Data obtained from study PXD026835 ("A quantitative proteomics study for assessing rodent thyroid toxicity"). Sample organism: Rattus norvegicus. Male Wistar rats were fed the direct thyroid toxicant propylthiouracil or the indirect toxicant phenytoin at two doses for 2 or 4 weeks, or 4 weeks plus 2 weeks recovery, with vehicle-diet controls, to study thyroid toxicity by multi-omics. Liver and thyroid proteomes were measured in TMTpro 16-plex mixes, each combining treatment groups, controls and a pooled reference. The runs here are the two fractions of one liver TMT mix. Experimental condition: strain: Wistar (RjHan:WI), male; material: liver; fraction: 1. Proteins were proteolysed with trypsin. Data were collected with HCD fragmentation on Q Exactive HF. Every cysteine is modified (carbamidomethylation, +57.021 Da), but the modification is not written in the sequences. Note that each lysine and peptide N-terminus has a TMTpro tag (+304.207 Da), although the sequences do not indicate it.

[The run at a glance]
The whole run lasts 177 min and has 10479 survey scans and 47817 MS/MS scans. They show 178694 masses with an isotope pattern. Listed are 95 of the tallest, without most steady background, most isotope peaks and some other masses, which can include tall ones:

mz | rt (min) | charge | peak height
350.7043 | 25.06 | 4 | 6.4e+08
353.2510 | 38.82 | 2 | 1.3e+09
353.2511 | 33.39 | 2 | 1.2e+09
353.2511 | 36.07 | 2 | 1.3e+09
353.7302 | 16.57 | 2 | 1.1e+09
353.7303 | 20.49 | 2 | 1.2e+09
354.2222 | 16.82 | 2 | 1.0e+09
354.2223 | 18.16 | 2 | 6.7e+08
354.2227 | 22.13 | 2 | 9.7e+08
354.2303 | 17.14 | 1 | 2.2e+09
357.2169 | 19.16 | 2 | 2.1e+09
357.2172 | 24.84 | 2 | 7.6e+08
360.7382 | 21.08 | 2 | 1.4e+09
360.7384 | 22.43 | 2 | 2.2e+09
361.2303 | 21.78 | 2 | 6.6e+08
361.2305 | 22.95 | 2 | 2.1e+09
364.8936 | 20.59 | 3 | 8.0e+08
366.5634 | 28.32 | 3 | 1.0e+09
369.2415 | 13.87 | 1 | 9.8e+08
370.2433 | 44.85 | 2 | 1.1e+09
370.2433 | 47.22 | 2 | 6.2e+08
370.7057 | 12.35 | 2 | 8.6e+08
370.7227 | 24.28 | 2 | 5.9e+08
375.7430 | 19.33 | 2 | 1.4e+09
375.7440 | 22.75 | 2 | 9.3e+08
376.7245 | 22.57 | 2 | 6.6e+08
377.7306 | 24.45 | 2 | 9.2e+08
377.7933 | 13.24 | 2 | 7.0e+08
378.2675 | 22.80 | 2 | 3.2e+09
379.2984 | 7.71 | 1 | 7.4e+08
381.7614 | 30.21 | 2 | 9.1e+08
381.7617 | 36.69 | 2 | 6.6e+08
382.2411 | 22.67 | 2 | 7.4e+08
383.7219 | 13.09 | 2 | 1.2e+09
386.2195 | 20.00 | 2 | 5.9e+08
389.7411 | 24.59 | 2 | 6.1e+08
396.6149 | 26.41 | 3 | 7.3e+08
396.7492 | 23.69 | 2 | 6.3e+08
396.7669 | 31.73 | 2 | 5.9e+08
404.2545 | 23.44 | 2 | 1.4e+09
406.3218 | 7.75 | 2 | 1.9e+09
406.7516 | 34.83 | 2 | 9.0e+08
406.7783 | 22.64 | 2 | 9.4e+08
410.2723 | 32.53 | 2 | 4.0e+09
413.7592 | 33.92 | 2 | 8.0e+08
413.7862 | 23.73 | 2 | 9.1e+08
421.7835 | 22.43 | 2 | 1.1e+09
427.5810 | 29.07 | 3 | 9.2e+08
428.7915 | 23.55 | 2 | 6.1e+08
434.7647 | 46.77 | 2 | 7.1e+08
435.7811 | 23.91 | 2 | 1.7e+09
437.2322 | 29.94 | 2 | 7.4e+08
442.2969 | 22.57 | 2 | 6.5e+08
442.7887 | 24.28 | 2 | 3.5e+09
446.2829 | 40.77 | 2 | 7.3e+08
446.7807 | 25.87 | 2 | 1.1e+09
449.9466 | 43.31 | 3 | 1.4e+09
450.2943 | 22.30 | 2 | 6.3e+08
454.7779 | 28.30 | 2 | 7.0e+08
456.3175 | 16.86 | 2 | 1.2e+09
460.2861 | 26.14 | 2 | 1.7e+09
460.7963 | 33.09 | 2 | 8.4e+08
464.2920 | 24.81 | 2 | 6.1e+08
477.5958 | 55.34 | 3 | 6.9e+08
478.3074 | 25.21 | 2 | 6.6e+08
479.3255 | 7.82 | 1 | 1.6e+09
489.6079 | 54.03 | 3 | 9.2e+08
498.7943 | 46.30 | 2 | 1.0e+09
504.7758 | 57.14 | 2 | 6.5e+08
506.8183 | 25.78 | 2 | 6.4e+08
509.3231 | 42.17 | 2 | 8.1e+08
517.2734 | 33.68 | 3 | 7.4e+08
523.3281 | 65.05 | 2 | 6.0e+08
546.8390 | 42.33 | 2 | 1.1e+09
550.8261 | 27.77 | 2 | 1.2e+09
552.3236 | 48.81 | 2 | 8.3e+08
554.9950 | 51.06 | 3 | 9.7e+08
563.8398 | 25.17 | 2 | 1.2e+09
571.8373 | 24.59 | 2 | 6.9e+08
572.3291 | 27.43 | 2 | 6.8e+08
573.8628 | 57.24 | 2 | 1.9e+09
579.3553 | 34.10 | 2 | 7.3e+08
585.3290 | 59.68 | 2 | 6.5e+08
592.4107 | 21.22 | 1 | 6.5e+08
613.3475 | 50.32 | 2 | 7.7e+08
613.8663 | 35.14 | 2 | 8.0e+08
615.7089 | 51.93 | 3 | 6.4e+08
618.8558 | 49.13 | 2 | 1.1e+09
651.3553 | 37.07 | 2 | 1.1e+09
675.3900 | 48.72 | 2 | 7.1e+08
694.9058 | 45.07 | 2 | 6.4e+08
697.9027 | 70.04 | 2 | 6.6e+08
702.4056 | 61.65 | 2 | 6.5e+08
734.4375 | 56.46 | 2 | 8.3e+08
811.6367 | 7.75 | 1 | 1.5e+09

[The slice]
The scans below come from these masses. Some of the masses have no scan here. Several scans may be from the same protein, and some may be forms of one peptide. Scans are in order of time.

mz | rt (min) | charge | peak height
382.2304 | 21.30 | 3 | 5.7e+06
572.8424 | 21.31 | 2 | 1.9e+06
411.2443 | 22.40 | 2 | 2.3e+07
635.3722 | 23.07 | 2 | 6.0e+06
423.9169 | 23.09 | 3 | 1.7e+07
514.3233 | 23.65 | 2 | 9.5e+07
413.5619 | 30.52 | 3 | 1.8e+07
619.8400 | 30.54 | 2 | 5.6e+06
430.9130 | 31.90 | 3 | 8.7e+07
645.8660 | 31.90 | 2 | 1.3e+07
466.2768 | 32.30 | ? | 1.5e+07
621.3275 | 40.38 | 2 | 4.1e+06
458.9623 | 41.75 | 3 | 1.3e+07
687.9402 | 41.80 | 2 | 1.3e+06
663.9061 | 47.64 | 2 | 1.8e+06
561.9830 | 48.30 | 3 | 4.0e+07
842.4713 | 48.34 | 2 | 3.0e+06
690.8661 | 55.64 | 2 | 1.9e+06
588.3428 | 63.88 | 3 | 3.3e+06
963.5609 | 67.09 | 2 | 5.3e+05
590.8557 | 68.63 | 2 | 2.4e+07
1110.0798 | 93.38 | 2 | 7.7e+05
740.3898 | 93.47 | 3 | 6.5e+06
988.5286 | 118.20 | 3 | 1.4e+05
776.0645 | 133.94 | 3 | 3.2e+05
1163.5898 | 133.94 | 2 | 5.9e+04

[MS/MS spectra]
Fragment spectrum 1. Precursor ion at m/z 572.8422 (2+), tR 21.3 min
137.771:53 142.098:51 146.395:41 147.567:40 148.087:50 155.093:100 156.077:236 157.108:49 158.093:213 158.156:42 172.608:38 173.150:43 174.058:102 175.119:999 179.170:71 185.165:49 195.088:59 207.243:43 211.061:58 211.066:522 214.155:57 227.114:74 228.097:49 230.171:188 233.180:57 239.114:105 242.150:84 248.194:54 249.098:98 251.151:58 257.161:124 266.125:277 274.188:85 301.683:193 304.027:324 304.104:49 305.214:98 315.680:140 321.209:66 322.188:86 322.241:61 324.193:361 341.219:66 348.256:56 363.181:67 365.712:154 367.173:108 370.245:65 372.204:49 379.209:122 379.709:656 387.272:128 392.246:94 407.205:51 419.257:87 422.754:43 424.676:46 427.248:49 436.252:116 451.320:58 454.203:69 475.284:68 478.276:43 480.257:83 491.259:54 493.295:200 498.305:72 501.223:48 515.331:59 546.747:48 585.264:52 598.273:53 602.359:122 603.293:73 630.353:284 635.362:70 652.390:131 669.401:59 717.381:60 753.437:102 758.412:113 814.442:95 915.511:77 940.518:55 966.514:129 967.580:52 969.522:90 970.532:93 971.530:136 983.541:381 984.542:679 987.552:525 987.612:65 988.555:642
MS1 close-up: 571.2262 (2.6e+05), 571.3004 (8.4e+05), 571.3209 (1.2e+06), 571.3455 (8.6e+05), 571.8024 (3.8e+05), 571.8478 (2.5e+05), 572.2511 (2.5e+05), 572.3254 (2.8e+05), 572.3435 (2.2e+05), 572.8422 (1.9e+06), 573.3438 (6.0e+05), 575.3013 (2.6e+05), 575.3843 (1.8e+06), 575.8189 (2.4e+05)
Ranked matches: {"STHQLVR": 0.99}
Fragment annotation:
- y1-H2O, 157.11
- y1-NH3, 158.09
- y1, 175.12
- y2-NH3, 257.16
- y2, 274.19
- tag ion, 305.21
- QLV internal, 341.22
- THQ internal, 367.17
- y3-NH3, 370.25
- HQL internal, 379.21
- b4(2+), 379.71
- y3, 387.27
- b1, 392.25
- b5-H2O(2+), 427.25
- b5(2+), 436.25
- b2-H2O, 475.28
- HQLV internal, 478.28
- THQL internal, 480.26
- b2, 493.30
- y4-NH3, 498.31
- y4, 515.33
- a3, 602.36
- b3, 630.35
- y5-NH3, 635.36
- y5, 652.39
- y6, 753.44
- b4, 758.41

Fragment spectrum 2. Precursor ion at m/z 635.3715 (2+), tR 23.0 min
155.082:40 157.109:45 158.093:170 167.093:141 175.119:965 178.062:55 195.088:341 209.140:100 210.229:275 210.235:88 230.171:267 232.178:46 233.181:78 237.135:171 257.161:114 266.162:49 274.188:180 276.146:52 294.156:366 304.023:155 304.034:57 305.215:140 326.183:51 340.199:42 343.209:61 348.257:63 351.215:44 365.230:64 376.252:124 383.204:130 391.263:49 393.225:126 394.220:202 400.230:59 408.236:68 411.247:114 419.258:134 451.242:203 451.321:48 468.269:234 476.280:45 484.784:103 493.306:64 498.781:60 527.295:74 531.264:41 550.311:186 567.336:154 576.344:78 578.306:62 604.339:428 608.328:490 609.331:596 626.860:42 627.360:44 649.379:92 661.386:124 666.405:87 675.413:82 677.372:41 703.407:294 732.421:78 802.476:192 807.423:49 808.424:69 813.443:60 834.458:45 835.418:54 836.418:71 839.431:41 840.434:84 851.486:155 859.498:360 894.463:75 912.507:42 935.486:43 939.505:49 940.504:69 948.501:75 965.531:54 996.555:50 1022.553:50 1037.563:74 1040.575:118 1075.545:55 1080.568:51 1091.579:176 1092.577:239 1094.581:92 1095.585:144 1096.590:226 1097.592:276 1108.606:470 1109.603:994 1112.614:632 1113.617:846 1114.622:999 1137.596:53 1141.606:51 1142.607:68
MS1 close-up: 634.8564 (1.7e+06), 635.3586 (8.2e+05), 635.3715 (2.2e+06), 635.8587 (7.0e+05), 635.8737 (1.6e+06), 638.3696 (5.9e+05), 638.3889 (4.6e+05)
Ranked matches: {"NGQVVGHVR": 0.99}
Fragment annotation:
- y1-H2O, 157.11
- y1-NH3, 158.09
- y1, 175.12
- y2-NH3, 257.16
- y2, 274.19
- VGH internal, 294.16
- tag ion, 305.22
- a1, 391.26
- VVGH internal, 393.23
- y3-NH3, 394.22
- y3, 411.25
- b1, 419.26
- y4-NH3, 451.24
- y4, 468.27
- b2, 476.28
- b7(2+), 498.78
- y5-NH3, 550.31
- y5, 567.34
- a3, 576.34
- b3, 604.34
- prec-NH3(2+), 626.86
- prec-NH3(2+) 13C, 627.36
- y6-NH3, 649.38
- y6, 666.41
- a4, 675.41
- b4, 703.41
- b5, 802.48
- y8-NH3, 834.46
- y8, 851.49
- b6, 859.50
- b7, 996.56
Probable second peptide in the scan: AVADAHGPAR (2+, m/z 634.86): y3 343.21, y4 400.23, y6 608.33, b4 661.39, b5 732.42

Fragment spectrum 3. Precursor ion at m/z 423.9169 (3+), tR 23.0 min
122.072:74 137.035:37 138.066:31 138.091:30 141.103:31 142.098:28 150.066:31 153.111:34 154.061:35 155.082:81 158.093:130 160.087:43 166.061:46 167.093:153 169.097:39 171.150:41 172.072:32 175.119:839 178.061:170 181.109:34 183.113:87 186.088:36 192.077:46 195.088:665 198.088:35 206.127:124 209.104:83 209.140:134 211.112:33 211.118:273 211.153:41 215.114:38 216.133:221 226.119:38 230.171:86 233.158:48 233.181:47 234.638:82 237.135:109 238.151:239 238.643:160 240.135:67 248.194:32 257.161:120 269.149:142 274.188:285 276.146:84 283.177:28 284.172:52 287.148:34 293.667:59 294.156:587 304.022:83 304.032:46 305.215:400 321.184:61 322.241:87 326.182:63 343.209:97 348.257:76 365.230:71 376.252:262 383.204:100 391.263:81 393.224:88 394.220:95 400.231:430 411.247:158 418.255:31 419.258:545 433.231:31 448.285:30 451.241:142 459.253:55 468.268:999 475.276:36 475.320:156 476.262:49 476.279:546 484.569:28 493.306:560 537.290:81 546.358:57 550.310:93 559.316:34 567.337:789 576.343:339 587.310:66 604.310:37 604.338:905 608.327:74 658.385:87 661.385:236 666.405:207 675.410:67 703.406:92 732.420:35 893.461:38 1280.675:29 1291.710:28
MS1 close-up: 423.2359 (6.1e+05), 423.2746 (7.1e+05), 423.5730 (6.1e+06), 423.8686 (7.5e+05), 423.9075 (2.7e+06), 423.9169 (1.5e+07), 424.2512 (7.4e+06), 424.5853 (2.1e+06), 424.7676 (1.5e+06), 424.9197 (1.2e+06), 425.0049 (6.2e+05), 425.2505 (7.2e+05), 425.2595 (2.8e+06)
Same neutral mass as scan 2, in a different charge state and at about the same time. Recurring here: scan 2's b3, b4, y1, y2, y3, y4, y5 and y6.
Ranked matches: {"NGQVVGHVR": 0.99}
Fragment annotation:
- y1-NH3, 158.09
- GH-CO internal, 167.09
- y1, 175.12
- GQ internal, 186.09
- GH internal, 195.09
- y3(2+), 206.13
- HV-CO internal, 209.14
- y4(2+), 234.64
- HV internal, 237.14
- y2-NH3, 257.16
- y2, 274.19
- y5(2+), 284.17
- VGH internal, 294.16
- tag ion, 305.22
- a1, 391.26
- VVGH internal, 393.22
- y3-NH3, 394.22
- y3, 411.25
- b1, 419.26
- a2, 448.29
- y4-NH3, 451.24
- b2-NH3, 459.25
- y4, 468.27
- b2, 476.28
- y5-NH3, 550.31
- y5, 567.34
- a3, 576.34
- b3-NH3, 587.31
- b3, 604.34
- y6, 666.41
- a4, 675.41
- b4, 703.41
Probable second peptide in the scan: AVADAHGPAR (3+, m/z 423.57): y3 343.21, y4 400.23, b2 475.32, y5 537.29, b3 546.36, y6 608.33, b4 661.39, b5 732.42, y9 893.46

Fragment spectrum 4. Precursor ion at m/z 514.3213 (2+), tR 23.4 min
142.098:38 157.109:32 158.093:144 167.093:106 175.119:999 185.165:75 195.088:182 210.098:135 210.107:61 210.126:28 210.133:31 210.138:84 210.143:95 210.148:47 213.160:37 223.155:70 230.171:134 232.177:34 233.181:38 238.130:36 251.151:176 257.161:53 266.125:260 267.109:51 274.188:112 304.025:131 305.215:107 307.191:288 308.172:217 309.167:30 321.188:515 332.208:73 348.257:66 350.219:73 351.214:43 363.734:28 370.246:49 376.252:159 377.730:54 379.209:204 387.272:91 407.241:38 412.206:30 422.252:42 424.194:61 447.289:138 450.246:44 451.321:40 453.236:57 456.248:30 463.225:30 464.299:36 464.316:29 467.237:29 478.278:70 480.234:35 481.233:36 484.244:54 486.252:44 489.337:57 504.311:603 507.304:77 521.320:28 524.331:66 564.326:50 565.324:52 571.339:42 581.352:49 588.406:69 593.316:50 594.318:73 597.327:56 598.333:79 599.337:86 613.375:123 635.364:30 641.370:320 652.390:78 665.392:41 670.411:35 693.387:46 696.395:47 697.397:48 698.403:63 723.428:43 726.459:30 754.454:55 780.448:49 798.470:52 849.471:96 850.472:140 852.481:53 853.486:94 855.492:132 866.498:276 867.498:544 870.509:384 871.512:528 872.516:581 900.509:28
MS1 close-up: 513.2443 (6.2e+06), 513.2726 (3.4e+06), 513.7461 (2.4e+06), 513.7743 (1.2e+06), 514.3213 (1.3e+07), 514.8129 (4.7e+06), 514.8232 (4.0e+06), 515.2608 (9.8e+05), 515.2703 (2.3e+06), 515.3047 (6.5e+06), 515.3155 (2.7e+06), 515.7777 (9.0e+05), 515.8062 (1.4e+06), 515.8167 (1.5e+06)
Ranked matches: {"AAGHLVR": 0.99}
Fragment annotation:
- y1-H2O, 157.11
- y1-NH3, 158.09
- y1, 175.12
- y2-NH3, 257.16
- AGH internal, 266.13
- y2, 274.19
- tag ion, 305.22
- GHL internal, 308.17
- b4(2+), 321.19
- a1, 348.26
- HLV internal, 350.22
- y3-NH3, 370.25
- b1, 376.25
- b5(2+), 377.73
- AGHL internal, 379.21
- y3, 387.27
- GHLV internal, 407.24
- b2, 447.29
- b3, 504.31
- y4-NH3, 507.30
- y4, 524.33
- y5-NH3, 564.33
- y5, 581.35
- a4, 613.38
- y6-NH3, 635.36
- b4, 641.37
- y6, 652.39
- a5, 726.46
- b5, 754.45

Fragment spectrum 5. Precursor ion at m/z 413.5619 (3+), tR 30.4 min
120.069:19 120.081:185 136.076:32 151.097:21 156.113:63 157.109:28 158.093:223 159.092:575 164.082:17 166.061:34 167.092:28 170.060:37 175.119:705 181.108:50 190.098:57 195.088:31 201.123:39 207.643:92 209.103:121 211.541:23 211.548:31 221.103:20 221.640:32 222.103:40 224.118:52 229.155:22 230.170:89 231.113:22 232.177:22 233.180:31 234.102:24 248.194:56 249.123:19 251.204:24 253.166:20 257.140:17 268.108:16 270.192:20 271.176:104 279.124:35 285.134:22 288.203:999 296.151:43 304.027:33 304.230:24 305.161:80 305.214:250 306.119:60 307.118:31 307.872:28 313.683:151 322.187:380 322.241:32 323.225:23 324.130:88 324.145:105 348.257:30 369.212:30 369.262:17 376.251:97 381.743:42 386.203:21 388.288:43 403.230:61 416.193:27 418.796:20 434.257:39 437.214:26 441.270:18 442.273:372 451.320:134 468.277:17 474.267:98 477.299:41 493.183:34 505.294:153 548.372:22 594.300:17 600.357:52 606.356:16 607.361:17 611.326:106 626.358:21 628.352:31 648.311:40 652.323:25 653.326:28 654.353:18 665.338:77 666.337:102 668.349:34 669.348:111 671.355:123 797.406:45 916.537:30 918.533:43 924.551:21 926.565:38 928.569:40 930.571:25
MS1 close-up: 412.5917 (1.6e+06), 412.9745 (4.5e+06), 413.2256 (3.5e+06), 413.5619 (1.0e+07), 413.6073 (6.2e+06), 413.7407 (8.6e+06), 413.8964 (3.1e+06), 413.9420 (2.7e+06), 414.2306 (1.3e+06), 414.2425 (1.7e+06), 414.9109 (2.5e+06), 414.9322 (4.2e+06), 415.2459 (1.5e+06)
Ranked matches: {"HWHADLR": 0.99}
Fragment annotation:
- y1-H2O, 157.11
- y1-NH3, 158.09
- imm. W, 159.09
- y1, 175.12
- HA-CO internal, 181.11
- HA internal, 209.10
- b1(2+), 221.64
- y2-H2O, 270.19
- y2-NH3, 271.18
- y2, 288.20
- WH-CO internal, 296.15
- tag ion, 305.21
- HAD internal, 324.13
- WH internal, 324.15
- y3-NH3, 386.20
- y3, 403.23
- HADL internal, 437.21
- b1, 442.27
- y4, 474.27
- y5-NH3, 594.30
- a2, 600.36
- y5, 611.33
- b2, 628.35
- y6, 797.41

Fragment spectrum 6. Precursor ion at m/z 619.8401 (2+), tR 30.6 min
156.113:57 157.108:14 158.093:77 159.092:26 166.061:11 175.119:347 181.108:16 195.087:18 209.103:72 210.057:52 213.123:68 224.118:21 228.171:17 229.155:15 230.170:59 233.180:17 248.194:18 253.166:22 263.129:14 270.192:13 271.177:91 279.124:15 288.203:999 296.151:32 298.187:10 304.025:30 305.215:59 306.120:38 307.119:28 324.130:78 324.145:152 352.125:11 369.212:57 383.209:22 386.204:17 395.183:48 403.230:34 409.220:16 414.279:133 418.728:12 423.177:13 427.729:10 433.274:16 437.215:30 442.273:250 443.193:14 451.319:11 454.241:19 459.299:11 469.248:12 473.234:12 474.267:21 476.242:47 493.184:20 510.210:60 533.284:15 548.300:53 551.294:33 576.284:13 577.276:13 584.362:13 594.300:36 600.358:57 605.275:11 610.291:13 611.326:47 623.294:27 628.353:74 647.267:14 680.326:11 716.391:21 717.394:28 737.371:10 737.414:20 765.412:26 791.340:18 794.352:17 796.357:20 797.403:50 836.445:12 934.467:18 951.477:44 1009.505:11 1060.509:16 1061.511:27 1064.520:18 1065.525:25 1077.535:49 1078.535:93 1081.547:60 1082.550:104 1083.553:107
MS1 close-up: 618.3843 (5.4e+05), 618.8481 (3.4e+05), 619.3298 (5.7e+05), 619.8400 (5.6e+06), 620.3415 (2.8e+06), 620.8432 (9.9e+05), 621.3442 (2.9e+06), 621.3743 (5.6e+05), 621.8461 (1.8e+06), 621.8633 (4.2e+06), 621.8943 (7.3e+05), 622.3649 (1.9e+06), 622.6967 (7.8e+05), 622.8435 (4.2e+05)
The same neutral mass as scan 5, at another charge and at about the same time. Shared peaks include that scan's b1, b2, y1, y2, y3, y4, y5 and y6.
Ranked matches: {"HWHADLR": 0.99}
Fragment annotation:
- y1-H2O, 157.11
- y1-NH3, 158.09
- imm. W, 159.09
- y1, 175.12
- HA-CO internal, 181.11
- HA internal, 209.10
- y2-H2O, 270.19
- y2-NH3, 271.18
- y2, 288.20
- WH-CO internal, 296.15
- tag ion, 305.22
- HAD internal, 324.13
- WH internal, 324.15
- y3-NH3, 386.20
- WHA internal, 395.18
- y3, 403.23
- a1, 414.28
- b4(2+), 418.73
- HADL internal, 437.22
- b1, 442.27
- y4, 474.27
- b5(2+), 476.24
- WHAD internal, 510.21
- y5-NH3, 594.30
- a2, 600.36
- y5, 611.33
- b2, 628.35
- a3, 737.41
- b3, 765.41
- y6, 797.40
- b4, 836.45
- b5, 951.48

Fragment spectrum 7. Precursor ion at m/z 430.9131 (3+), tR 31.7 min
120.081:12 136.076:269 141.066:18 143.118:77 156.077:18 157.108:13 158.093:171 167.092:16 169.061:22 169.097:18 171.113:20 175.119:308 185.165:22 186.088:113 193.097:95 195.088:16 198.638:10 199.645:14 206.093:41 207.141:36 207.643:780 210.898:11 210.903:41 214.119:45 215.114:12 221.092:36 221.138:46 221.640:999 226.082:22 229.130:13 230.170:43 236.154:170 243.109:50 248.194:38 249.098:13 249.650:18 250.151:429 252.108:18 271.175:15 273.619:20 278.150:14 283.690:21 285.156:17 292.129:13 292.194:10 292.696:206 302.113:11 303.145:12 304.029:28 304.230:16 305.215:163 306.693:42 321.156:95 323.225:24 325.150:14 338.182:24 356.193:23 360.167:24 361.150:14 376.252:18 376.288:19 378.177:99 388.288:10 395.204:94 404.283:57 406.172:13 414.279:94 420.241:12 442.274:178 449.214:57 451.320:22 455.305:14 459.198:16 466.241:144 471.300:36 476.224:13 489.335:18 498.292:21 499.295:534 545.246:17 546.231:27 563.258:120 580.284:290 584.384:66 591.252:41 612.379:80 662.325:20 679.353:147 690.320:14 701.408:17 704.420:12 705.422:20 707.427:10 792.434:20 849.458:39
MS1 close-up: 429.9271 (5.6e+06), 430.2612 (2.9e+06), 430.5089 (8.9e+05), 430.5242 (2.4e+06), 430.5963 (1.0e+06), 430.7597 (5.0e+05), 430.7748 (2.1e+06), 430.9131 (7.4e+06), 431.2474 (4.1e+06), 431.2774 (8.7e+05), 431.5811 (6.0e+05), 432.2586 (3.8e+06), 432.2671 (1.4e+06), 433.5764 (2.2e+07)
Ranked matches: {"HGLVNAGYR": 0.99}
Fragment annotation:
- imm. Y, 136.08
- GL-CO internal, 143.12
- y1-H2O, 157.11
- y1-NH3, 158.09
- GL internal, 171.11
- y1, 175.12
- NA internal, 186.09
- GY-CO internal, 193.10
- VN internal, 214.12
- GY internal, 221.09
- b1(2+), 221.64
- NAG internal, 243.11
- b2(2+), 250.15
- VNA internal, 285.16
- AGY internal, 292.13
- tag ion, 305.22
- b3(2+), 306.69
- y2-NH3, 321.16
- y2, 338.18
- y3-NH3, 378.18
- y3, 395.20
- NAGY internal, 406.17
- a1, 414.28
- b1, 442.27
- y4-NH3, 449.21
- y4, 466.24
- a2, 471.30
- b2, 499.30
- y5-NH3, 563.26
- y5, 580.28
- a3, 584.38
- b3, 612.38
- y6-NH3, 662.33
- y6, 679.35
- y7, 792.43
- y8, 849.46

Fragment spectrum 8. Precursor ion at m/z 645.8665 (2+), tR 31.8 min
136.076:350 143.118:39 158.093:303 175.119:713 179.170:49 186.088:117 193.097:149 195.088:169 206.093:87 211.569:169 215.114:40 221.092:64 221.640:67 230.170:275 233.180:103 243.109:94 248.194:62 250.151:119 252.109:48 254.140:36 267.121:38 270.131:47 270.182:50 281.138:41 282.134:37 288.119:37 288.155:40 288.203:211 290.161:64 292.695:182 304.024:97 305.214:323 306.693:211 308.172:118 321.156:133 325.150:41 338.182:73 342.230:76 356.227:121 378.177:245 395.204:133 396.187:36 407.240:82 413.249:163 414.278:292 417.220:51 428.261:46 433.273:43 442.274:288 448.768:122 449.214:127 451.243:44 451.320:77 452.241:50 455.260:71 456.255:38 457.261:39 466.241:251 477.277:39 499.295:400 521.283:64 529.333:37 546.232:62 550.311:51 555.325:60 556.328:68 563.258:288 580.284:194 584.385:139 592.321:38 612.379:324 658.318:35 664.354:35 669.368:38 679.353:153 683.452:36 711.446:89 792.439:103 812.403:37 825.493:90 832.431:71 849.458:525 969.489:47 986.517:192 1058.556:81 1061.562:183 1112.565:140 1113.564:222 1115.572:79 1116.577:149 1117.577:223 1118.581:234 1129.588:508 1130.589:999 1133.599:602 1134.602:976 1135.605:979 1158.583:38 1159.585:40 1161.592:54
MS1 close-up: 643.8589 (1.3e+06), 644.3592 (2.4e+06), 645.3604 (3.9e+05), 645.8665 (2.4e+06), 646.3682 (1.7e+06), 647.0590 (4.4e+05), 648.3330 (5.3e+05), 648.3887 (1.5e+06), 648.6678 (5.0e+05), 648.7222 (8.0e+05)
The same neutral mass as scan 7, in a different charge state and at about the same time. Recurring here: scan 7's y1, y2, y3, y4, y5, y6, y7 and y8.
Ranked matches: {"HGLVNAGYR": 0.99}
Fragment annotation:
- imm. Y, 136.08
- y1-NH3, 158.09
- y1, 175.12
- NAG internal, 243.11
- GLV internal, 270.18
- y5-NH3(2+), 282.13
- tag ion, 305.21
- y2-NH3, 321.16
- y2, 338.18
- b4(2+), 356.23
- y3-NH3, 378.18
- y3, 395.20
- b5(2+), 413.25
- a1, 414.28
- b1, 442.27
- b6(2+), 448.77
- y4-NH3, 449.21
- y4, 466.24
- b7(2+), 477.28
- b2, 499.30
- y5-NH3, 563.26
- y5, 580.28
- a3, 584.39
- b3, 612.38
- y6, 679.35
- a4, 683.45
- b4, 711.45
- y7, 792.44
- b5, 825.49
- y8-NH3, 832.43
- y8, 849.46

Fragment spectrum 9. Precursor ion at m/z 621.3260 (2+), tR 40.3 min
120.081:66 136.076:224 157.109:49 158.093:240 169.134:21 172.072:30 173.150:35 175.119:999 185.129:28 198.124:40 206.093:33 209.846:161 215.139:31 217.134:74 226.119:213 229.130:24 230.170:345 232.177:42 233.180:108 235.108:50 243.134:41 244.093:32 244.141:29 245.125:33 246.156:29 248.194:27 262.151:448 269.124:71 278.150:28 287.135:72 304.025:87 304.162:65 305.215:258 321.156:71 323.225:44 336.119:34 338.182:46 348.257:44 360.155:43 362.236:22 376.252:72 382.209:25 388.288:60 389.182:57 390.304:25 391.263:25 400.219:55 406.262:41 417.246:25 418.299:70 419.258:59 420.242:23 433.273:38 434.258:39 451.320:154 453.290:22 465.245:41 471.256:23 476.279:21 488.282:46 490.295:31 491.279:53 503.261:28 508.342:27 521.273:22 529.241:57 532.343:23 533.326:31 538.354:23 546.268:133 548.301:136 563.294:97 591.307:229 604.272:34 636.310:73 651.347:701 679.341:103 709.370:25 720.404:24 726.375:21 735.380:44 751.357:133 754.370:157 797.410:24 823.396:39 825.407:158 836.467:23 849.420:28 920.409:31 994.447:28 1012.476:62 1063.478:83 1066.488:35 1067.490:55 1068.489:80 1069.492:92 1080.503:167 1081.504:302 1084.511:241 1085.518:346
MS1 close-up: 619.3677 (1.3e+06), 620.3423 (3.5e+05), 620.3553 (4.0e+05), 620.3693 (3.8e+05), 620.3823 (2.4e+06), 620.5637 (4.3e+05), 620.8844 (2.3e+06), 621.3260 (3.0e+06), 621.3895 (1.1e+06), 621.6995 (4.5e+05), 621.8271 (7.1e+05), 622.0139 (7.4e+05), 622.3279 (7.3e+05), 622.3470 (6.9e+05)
Ranked matches: {"NGDYALER": 0.99}
Fragment annotation:
- imm. Y, 136.08
- y1-H2O, 157.11
- y1-NH3, 158.09
- y1, 175.12
- y2-NH3, 287.14
- y2, 304.16
- tag ion, 305.22
- GDY internal, 336.12
- a1, 391.26
- y3-NH3, 400.22
- y3, 417.25
- b1, 419.26
- y4-NH3, 471.26
- b2, 476.28
- y4, 488.28
- b3, 591.31
- y5, 651.35
- a4, 726.38
- b4, 754.37
- a5, 797.41
- y7, 823.40
- b5, 825.41

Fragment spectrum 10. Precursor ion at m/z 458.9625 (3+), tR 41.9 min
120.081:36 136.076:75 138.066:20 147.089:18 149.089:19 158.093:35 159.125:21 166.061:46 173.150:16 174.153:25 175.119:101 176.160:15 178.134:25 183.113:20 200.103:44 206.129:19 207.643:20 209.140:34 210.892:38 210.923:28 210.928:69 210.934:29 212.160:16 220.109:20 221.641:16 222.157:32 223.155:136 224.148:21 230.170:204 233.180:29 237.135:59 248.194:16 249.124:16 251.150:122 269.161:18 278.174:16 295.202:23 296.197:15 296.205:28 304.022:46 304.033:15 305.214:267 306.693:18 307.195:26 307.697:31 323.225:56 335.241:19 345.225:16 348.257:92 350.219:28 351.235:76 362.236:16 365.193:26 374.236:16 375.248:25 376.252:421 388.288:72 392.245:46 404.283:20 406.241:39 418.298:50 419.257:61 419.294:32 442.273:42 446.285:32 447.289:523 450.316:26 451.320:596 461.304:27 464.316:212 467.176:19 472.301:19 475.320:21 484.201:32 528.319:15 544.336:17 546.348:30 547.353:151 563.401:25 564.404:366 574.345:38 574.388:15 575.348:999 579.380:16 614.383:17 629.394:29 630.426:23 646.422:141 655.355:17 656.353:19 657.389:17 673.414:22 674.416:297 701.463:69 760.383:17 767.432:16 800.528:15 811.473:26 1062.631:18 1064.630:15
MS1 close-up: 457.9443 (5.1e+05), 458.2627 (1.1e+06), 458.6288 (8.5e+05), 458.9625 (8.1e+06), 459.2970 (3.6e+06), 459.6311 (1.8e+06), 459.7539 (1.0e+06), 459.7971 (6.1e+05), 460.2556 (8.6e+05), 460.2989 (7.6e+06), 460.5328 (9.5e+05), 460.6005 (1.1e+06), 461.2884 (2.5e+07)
Ranked matches: {"AAQVHLK": 0.99}
Fragment annotation:
- AQ internal, 200.10
- VH-CO internal, 209.14
- HL-CO internal, 223.16
- VH internal, 237.14
- HL internal, 251.15
- tag ion, 305.21
- a1, 348.26
- VHL internal, 350.22
- y3(2+), 351.24
- QVH internal, 365.19
- b1, 376.25
- b5(2+), 406.24
- a2, 419.29
- b2, 447.29
- y1, 451.32
- a3, 547.35
- y2, 564.40
- b3, 575.35
- a4, 646.42
- b4-NH3, 657.39
- b4, 674.42
- y3, 701.46
- y4, 800.53
- b5, 811.47

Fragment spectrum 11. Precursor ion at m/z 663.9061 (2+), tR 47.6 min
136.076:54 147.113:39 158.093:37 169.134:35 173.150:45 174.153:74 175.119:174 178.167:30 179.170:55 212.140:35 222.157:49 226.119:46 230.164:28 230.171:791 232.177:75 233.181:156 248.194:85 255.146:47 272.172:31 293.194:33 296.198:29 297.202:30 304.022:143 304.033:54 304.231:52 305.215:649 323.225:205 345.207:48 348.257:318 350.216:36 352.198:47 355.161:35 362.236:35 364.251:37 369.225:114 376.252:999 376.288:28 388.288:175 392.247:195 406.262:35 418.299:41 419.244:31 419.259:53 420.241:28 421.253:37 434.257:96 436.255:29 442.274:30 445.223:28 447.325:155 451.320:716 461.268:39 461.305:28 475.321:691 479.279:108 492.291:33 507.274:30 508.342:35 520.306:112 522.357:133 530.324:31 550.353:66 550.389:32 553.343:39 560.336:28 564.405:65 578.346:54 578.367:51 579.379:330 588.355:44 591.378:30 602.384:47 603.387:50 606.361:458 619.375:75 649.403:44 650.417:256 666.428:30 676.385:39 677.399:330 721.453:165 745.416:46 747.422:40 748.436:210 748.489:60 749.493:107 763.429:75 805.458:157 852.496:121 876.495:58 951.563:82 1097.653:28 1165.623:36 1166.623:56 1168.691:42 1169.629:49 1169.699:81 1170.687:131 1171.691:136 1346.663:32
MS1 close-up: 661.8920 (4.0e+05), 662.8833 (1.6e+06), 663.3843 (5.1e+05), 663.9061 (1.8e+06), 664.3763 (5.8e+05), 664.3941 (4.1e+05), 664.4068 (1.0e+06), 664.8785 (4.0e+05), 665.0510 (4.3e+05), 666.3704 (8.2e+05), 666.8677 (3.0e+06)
Ranked matches: {"AVMAAGAK": 0.99}
Fragment annotation:
- tag ion, 305.22
- a1, 348.26
- b1, 376.25
- a2, 447.33
- y1, 451.32
- b2, 475.32
- y2, 522.36
- a3, 578.37
- y3, 579.38
- b3-H2O, 588.36
- b3, 606.36
- a4, 649.40
- y4, 650.42
- b4, 677.40
- y5, 721.45
- b5, 748.44
- b6, 805.46
- y6, 852.50
- b7, 876.50
- y7, 951.56

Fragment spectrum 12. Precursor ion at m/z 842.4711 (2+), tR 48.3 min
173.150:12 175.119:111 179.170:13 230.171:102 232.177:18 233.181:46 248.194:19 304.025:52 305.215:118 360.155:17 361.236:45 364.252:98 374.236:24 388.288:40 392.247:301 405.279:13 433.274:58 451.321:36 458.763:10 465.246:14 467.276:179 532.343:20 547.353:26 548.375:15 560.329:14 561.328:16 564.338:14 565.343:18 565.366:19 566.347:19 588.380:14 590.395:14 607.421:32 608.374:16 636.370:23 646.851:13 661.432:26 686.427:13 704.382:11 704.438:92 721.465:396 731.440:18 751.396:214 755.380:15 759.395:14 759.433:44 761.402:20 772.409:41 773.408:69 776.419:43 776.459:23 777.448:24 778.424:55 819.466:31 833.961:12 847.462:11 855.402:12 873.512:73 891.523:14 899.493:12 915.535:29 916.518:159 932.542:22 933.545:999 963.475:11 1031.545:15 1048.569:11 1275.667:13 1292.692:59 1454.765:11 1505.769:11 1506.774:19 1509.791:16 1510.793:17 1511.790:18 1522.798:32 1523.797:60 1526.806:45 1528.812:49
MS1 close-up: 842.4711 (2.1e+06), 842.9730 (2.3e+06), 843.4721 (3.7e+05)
Ranked matches: {"SPFDPDNKR": 0.99}
Fragment annotation:
- y1, 175.12
- tag ion, 305.22
- PFD internal, 360.16
- a1, 364.25
- b1, 392.25
- y5-NH3(2+), 458.76
- y5(2+), 467.28
- NK internal, 547.35
- y2-NH3, 590.40
- y2, 607.42
- a3, 608.37
- b3, 636.37
- y8(2+), 646.85
- y3-NH3, 704.44
- y3, 721.47
- b4, 751.40
- PDNK internal, 759.43
- y4-NH3, 819.47
- prec-NH3(2+), 833.96
- y5-H2O, 915.54
- y5-NH3, 916.52
- y5, 933.55
- b6, 963.48
- y6-NH3, 1031.55
- y6, 1048.57
- y8-NH3, 1275.67
- y8, 1292.69

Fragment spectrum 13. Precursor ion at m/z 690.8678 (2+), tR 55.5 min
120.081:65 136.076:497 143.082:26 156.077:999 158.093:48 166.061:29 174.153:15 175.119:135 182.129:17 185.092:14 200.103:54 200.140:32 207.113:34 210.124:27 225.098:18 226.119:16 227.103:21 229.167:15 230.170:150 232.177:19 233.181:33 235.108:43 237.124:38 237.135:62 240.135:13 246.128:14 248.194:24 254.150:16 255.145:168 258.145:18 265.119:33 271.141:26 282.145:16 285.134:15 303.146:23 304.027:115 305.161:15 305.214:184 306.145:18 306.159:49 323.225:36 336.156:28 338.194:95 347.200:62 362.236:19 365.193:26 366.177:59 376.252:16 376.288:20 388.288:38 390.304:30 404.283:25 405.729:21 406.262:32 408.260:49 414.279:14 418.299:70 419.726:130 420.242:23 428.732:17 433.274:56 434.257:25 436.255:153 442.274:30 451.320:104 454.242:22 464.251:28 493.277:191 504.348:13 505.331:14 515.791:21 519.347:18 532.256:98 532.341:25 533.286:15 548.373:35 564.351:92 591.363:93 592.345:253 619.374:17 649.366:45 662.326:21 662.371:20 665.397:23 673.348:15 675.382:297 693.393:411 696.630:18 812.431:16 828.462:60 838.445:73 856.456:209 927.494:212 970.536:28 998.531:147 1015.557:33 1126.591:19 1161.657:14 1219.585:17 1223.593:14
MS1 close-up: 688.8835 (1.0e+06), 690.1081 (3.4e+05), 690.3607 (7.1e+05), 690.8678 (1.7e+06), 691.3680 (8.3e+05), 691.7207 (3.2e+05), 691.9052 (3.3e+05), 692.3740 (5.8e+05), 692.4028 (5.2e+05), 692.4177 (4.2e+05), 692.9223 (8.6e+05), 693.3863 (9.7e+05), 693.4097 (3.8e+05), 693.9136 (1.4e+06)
Ranked matches: {"MGVTYAAQVH": 0.99}
Fragment annotation:
- imm. Y, 136.08
- AA internal, 143.08
- y1, 156.08
- AQ internal, 200.10
- YA-CO internal, 207.11
- YA internal, 235.11
- TY-CO internal, 237.12
- y2-H2O, 237.14
- GVT-H2O internal, 240.14
- y2, 255.15
- GVT internal, 258.15
- TY internal, 265.12
- AAQ internal, 271.14
- tag ion, 305.21
- YAA internal, 306.15
- TYA internal, 336.16
- y3-H2O, 365.19
- y3-NH3, 366.18
- a1, 408.26
- b1, 436.26
- y4, 454.24
- b2, 493.28
- a3, 564.35
- b3, 592.35
- a4, 665.40
- b4-H2O, 675.38
- b4, 693.39
- a5, 828.46
- b5-H2O, 838.45
- b5, 856.46
- b6, 927.49
- a7, 970.54
- b7, 998.53
- b8, 1126.59

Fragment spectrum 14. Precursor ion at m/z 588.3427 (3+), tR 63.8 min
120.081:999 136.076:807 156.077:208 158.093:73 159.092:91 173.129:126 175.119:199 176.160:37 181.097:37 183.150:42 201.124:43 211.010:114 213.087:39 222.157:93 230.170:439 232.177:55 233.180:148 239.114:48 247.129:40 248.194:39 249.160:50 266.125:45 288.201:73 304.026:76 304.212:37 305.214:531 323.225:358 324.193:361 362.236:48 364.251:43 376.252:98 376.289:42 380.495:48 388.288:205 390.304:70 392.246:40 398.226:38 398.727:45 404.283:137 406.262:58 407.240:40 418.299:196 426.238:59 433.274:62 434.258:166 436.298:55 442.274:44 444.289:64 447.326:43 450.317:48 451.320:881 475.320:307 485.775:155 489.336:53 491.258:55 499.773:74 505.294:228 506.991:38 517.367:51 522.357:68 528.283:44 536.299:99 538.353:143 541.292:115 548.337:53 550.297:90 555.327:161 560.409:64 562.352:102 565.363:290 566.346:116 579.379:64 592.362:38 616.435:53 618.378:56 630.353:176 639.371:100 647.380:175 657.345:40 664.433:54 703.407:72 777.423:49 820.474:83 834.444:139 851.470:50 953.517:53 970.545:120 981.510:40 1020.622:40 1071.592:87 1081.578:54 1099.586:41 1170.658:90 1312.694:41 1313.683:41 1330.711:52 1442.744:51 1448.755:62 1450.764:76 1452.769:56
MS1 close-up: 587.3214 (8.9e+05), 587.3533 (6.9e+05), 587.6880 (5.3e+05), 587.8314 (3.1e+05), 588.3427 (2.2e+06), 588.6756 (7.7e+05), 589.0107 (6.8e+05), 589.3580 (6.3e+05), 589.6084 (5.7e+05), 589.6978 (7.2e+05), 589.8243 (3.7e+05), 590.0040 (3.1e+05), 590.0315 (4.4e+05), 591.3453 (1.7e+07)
Ranked matches: {"RADFGFTVNK": 0.85}
Fragment annotation:
- imm. F, 120.08
- tag ion, 305.21
- b3(2+), 324.19
- b5(2+), 426.24
- y1, 451.32
- b6-NH3(2+), 491.26
- b6(2+), 499.77
- b7-H2O(2+), 541.29
- y2-NH3, 548.34
- b7(2+), 550.30
- y2, 565.36
- b3-NH3, 630.35
- b3, 647.38
- y3, 664.43
- b4-NH3, 777.42
- b5-NH3, 834.44
- b5, 851.47
- b6-NH3, 981.51
- a7, 1071.59
- b7-H2O, 1081.58
- b7, 1099.59
- b9, 1312.69

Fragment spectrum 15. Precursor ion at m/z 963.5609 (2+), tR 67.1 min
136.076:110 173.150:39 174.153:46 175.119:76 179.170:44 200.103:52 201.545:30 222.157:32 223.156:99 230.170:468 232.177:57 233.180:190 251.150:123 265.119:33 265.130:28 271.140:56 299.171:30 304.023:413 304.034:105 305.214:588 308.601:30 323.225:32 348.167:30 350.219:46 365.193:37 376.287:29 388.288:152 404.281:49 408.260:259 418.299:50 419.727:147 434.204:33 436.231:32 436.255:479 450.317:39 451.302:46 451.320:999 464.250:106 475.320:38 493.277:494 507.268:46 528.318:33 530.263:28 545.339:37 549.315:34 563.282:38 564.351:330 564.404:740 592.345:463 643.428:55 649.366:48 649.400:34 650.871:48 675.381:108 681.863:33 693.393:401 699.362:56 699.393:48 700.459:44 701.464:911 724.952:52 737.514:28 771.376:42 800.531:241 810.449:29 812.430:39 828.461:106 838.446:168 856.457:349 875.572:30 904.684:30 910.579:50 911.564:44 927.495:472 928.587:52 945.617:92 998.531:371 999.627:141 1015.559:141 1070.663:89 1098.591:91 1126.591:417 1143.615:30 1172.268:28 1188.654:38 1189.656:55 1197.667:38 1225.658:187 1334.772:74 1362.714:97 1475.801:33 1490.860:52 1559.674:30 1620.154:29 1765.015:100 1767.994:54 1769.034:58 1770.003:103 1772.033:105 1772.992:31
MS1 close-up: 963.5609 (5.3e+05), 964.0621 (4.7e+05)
Relative to scan 13, this peptide measures about 545.39 Da heavier. The peaks in common include scan 13's b1, b2, b3, b4, b5, b6, b7 and b8. Moved by the same mass: that scan's y1 to 701.46 (y3 here), y2 to 800.53 (y4 here), y4 to 999.63 (y6 here).
Ranked matches: {"MGVTYAAQVHLK": 0.99}
Fragment annotation:
- imm. Y, 136.08
- AQ internal, 200.10
- HL-CO internal, 223.16
- HL internal, 251.15
- TY internal, 265.12
- AAQ internal, 271.14
- AQV internal, 299.17
- tag ion, 305.21
- VHL internal, 350.22
- QVH internal, 365.19
- a1, 408.26
- YAAQ internal, 434.20
- AQVH internal, 436.23
- b1, 436.26
- y1, 451.32
- b2, 493.28
- a3, 564.35
- y2, 564.40
- b3, 592.35
- b4-H2O, 675.38
- b10(2+), 681.86
- b4, 693.39
- y3, 701.46
- y4, 800.53
- a5, 828.46
- b5-H2O, 838.45
- b5, 856.46
- y5-NH3, 911.56
- b6, 927.50
- y5, 928.59
- b7, 998.53
- y6, 999.63
- y7, 1070.66
- a8, 1098.59
- b8, 1126.59
- a9, 1197.67
- b9, 1225.66
- y9, 1334.77
- b10, 1362.71
- b11, 1475.80
- y11, 1490.86

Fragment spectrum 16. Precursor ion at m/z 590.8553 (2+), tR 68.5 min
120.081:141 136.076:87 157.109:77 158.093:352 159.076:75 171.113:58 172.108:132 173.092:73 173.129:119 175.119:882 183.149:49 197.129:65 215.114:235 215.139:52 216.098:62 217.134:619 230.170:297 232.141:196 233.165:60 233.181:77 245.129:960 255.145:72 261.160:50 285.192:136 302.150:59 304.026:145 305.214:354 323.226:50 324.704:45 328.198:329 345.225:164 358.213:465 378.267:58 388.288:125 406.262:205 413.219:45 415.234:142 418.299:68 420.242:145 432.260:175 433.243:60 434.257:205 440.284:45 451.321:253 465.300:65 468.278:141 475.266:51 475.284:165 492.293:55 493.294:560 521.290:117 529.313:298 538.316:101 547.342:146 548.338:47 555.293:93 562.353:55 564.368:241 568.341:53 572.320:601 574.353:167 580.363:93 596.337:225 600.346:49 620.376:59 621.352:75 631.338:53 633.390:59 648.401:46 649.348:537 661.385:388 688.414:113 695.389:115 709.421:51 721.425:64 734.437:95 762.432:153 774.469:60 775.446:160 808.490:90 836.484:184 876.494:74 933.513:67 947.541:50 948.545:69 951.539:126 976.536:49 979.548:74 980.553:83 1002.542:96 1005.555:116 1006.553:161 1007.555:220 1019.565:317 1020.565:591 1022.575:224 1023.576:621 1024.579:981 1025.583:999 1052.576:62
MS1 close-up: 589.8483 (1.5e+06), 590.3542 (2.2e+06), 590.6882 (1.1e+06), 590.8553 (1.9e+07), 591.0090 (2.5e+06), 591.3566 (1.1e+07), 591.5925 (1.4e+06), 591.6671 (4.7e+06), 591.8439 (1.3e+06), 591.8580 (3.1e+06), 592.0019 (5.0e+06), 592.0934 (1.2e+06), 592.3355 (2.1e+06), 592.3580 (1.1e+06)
Ranked matches: {"TSVPFLGR": 0.85}
Fragment annotation:
- imm. F, 120.08
- y1-H2O, 157.11
- y1-NH3, 158.09
- y1, 175.12
- y2-NH3, 215.11
- y2, 232.14
- tag ion, 305.21
- y3-NH3, 328.20
- y3, 345.23
- PFL internal, 358.21
- a1, 378.27
- b1, 406.26
- PFLG internal, 415.23
- a2, 465.30
- y4-NH3, 475.27
- b2-H2O, 475.28
- y4, 492.29
- b2, 493.29
- a3, 564.37
- y5-NH3, 572.32
- b3-H2O, 574.35
- y6, 688.41
- y7, 775.45
- a5, 808.49
- b5, 836.48

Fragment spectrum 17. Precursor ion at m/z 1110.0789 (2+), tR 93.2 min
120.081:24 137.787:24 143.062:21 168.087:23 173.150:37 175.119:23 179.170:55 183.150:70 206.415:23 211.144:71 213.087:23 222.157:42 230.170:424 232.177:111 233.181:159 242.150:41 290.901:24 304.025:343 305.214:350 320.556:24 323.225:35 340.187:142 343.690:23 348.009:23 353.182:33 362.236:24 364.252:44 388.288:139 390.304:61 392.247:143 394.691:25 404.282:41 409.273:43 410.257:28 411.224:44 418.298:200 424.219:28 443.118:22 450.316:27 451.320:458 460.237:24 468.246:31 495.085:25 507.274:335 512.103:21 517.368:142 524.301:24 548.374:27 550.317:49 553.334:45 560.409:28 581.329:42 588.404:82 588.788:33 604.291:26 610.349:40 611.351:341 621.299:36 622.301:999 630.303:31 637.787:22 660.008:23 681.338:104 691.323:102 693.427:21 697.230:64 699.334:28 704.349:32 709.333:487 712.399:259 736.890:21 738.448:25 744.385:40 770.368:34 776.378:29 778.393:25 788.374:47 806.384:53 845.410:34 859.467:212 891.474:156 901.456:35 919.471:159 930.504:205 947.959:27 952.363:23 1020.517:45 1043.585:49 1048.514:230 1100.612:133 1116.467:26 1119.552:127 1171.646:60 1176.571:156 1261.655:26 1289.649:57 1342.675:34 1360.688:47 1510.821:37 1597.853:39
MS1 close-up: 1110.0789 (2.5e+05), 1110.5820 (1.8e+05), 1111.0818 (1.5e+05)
Ranked matches: {"SDDSPLEAGLAFTCK": 0.99}
Fragment annotation:
- imm. F, 120.08
- PL-CO internal, 183.15
- PL internal, 211.14
- AGL internal, 242.15
- tag ion, 305.21
- PLE internal, 340.19
- a1, 364.25
- b1, 392.25
- PLEA internal, 411.22
- y1, 451.32
- PLEAG internal, 468.25
- b2, 507.27
- PLEAGL internal, 581.33
- b3-H2O, 604.29
- y2, 611.35
- b3, 622.30
- a4, 681.34
- b4-H2O, 691.32
- b4, 709.33
- y3, 712.40
- a5, 778.39
- b5-H2O, 788.37
- b5, 806.38
- y4, 859.47
- a6, 891.47
- b6-H2O, 901.46
- b6, 919.47
- y5, 930.50
- a7, 1020.52
- y6, 1043.59
- b7, 1048.51
- y7, 1100.61
- b8, 1119.55
- y8, 1171.65
- b9, 1176.57
- a10, 1261.66
- b10, 1289.65
- b11-H2O, 1342.68
- b11, 1360.69
- y11, 1510.82
- y12, 1597.85

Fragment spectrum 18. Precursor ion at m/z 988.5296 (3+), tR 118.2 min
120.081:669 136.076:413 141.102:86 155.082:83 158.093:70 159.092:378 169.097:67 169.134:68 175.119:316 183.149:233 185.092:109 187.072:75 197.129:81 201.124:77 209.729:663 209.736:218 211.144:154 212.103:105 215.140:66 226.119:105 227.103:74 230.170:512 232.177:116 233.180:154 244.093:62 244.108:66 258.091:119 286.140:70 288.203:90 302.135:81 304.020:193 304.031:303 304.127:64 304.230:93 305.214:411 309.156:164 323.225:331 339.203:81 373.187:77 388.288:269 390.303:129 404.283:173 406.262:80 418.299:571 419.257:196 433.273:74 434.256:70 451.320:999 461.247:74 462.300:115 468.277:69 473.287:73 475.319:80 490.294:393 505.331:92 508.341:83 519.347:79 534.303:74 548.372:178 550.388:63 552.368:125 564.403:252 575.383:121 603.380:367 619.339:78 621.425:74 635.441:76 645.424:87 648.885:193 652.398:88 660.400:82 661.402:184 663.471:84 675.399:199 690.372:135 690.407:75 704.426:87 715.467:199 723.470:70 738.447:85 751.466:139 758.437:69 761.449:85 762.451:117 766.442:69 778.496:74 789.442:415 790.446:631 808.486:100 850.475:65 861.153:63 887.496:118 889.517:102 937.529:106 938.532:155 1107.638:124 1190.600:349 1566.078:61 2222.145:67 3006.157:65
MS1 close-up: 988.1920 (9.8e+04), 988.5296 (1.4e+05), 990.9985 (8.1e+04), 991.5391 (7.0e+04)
Ranked matches: {"LSFVGELGWELHVPQASCLPVYR at M+2": 0.90}
Fragment annotation:
- imm. F, 120.08
- imm. Y, 136.08
- y1-NH3, 158.09
- imm. W, 159.09
- y1, 175.12
- VGE internal, 286.14
- tag ion, 305.21
- a1, 390.30
- b1, 418.30
- b2, 505.33
- y4, 534.30
- b3, 652.40
- a4, 723.47
- b4, 751.47
- b5, 808.49
- b6, 937.53
- b6 13C, 938.53
- b8, 1107.64
- y10, 1190.60

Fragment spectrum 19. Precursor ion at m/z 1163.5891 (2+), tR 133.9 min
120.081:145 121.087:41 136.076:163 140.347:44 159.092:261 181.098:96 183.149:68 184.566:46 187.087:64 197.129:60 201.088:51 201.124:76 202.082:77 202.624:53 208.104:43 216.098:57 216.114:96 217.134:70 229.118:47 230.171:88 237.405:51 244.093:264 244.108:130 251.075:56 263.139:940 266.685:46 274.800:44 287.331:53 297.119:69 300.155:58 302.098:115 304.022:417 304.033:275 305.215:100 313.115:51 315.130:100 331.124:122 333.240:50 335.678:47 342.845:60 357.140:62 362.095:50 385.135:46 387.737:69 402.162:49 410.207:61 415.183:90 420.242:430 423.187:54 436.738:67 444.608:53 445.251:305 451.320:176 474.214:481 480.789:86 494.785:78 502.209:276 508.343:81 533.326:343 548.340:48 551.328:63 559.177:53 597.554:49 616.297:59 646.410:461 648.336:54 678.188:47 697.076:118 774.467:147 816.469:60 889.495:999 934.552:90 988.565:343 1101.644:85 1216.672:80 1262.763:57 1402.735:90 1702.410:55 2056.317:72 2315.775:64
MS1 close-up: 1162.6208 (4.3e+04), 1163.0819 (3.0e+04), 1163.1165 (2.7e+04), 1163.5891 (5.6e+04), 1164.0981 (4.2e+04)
Ranked matches: {"DILQDVLDADLSNEAFPF": 0.99}
Fragment annotation:
- imm. F, 120.08
- y2, 263.14
- NEA-H2O internal, 297.12
- LDA internal, 300.16
- DAD internal, 302.10
- tag ion, 305.22
- SNE-H2O internal, 313.12
- NEA internal, 315.13
- SNE internal, 331.12
- SNEA internal, 402.16
- y3, 410.21
- LDAD internal, 415.18
- b1, 420.24
- b2, 533.33
- b3, 646.41
- b4, 774.47
- b5, 889.50
- b6, 988.57
- b7, 1101.64
- b8, 1216.67
- b10, 1402.74

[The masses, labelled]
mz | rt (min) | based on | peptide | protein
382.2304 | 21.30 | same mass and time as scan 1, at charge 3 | STHQLVR | Sardh
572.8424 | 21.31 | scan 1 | STHQLVR | Sardh
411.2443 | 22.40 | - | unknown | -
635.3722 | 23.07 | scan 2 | NGQVVGHVR | Sardh
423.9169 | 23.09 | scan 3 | NGQVVGHVR | Sardh
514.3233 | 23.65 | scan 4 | AAGHLVR | Sardh (or a close relative)
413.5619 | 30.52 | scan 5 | HWHADLR | Sardh
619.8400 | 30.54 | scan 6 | HWHADLR | Sardh
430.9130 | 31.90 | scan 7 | HGLVNAGYR | Sardh
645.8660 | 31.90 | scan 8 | HGLVNAGYR | Sardh
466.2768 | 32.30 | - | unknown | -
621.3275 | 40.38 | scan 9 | NGDYALER | Sardh
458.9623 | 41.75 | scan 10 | AAQVHLK | Sardh
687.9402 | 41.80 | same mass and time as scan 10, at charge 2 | AAQVHLK | Sardh
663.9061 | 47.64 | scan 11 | AVMAAGAK | Sardh
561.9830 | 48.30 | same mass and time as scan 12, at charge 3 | SPFDPDNKR | Sardh
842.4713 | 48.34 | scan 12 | SPFDPDNKR | Sardh
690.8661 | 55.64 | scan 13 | MGVTYAAQVH | Sardh
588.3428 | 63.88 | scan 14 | RADFGFTVNK | Sardh
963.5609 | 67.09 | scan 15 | MGVTYAAQVHLK | Sardh
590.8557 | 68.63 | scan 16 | TSVPFLGR | Sardh
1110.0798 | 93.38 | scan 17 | SDDSPLEAGLAFTCK | Sardh
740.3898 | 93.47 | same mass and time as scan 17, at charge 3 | SDDSPLEAGLAFTCK | Sardh
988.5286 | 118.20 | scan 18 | LSFVGELGWELHVPQASCLPVYR at M+2 | Sardh
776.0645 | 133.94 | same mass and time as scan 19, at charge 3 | DILQDVLDADLSNEAFPF | Sardh
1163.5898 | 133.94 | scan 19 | DILQDVLDADLSNEAFPF | Sardh

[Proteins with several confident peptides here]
- Scans 1, 2, 3, 4, 5, 6, 7, 8, 9, 10, 11, 12, 13, 14, 15, 16, 17, 18 and 19: 16 peptides of Sarcosine dehydrogenase, mitochondrial (Sardh, Q64380). These scans cover residues 693-724, 728-767, 780-801, 804-811, 846-864 and 886-914 of its 919 residues. 1 of the peptides could also come from a close relative.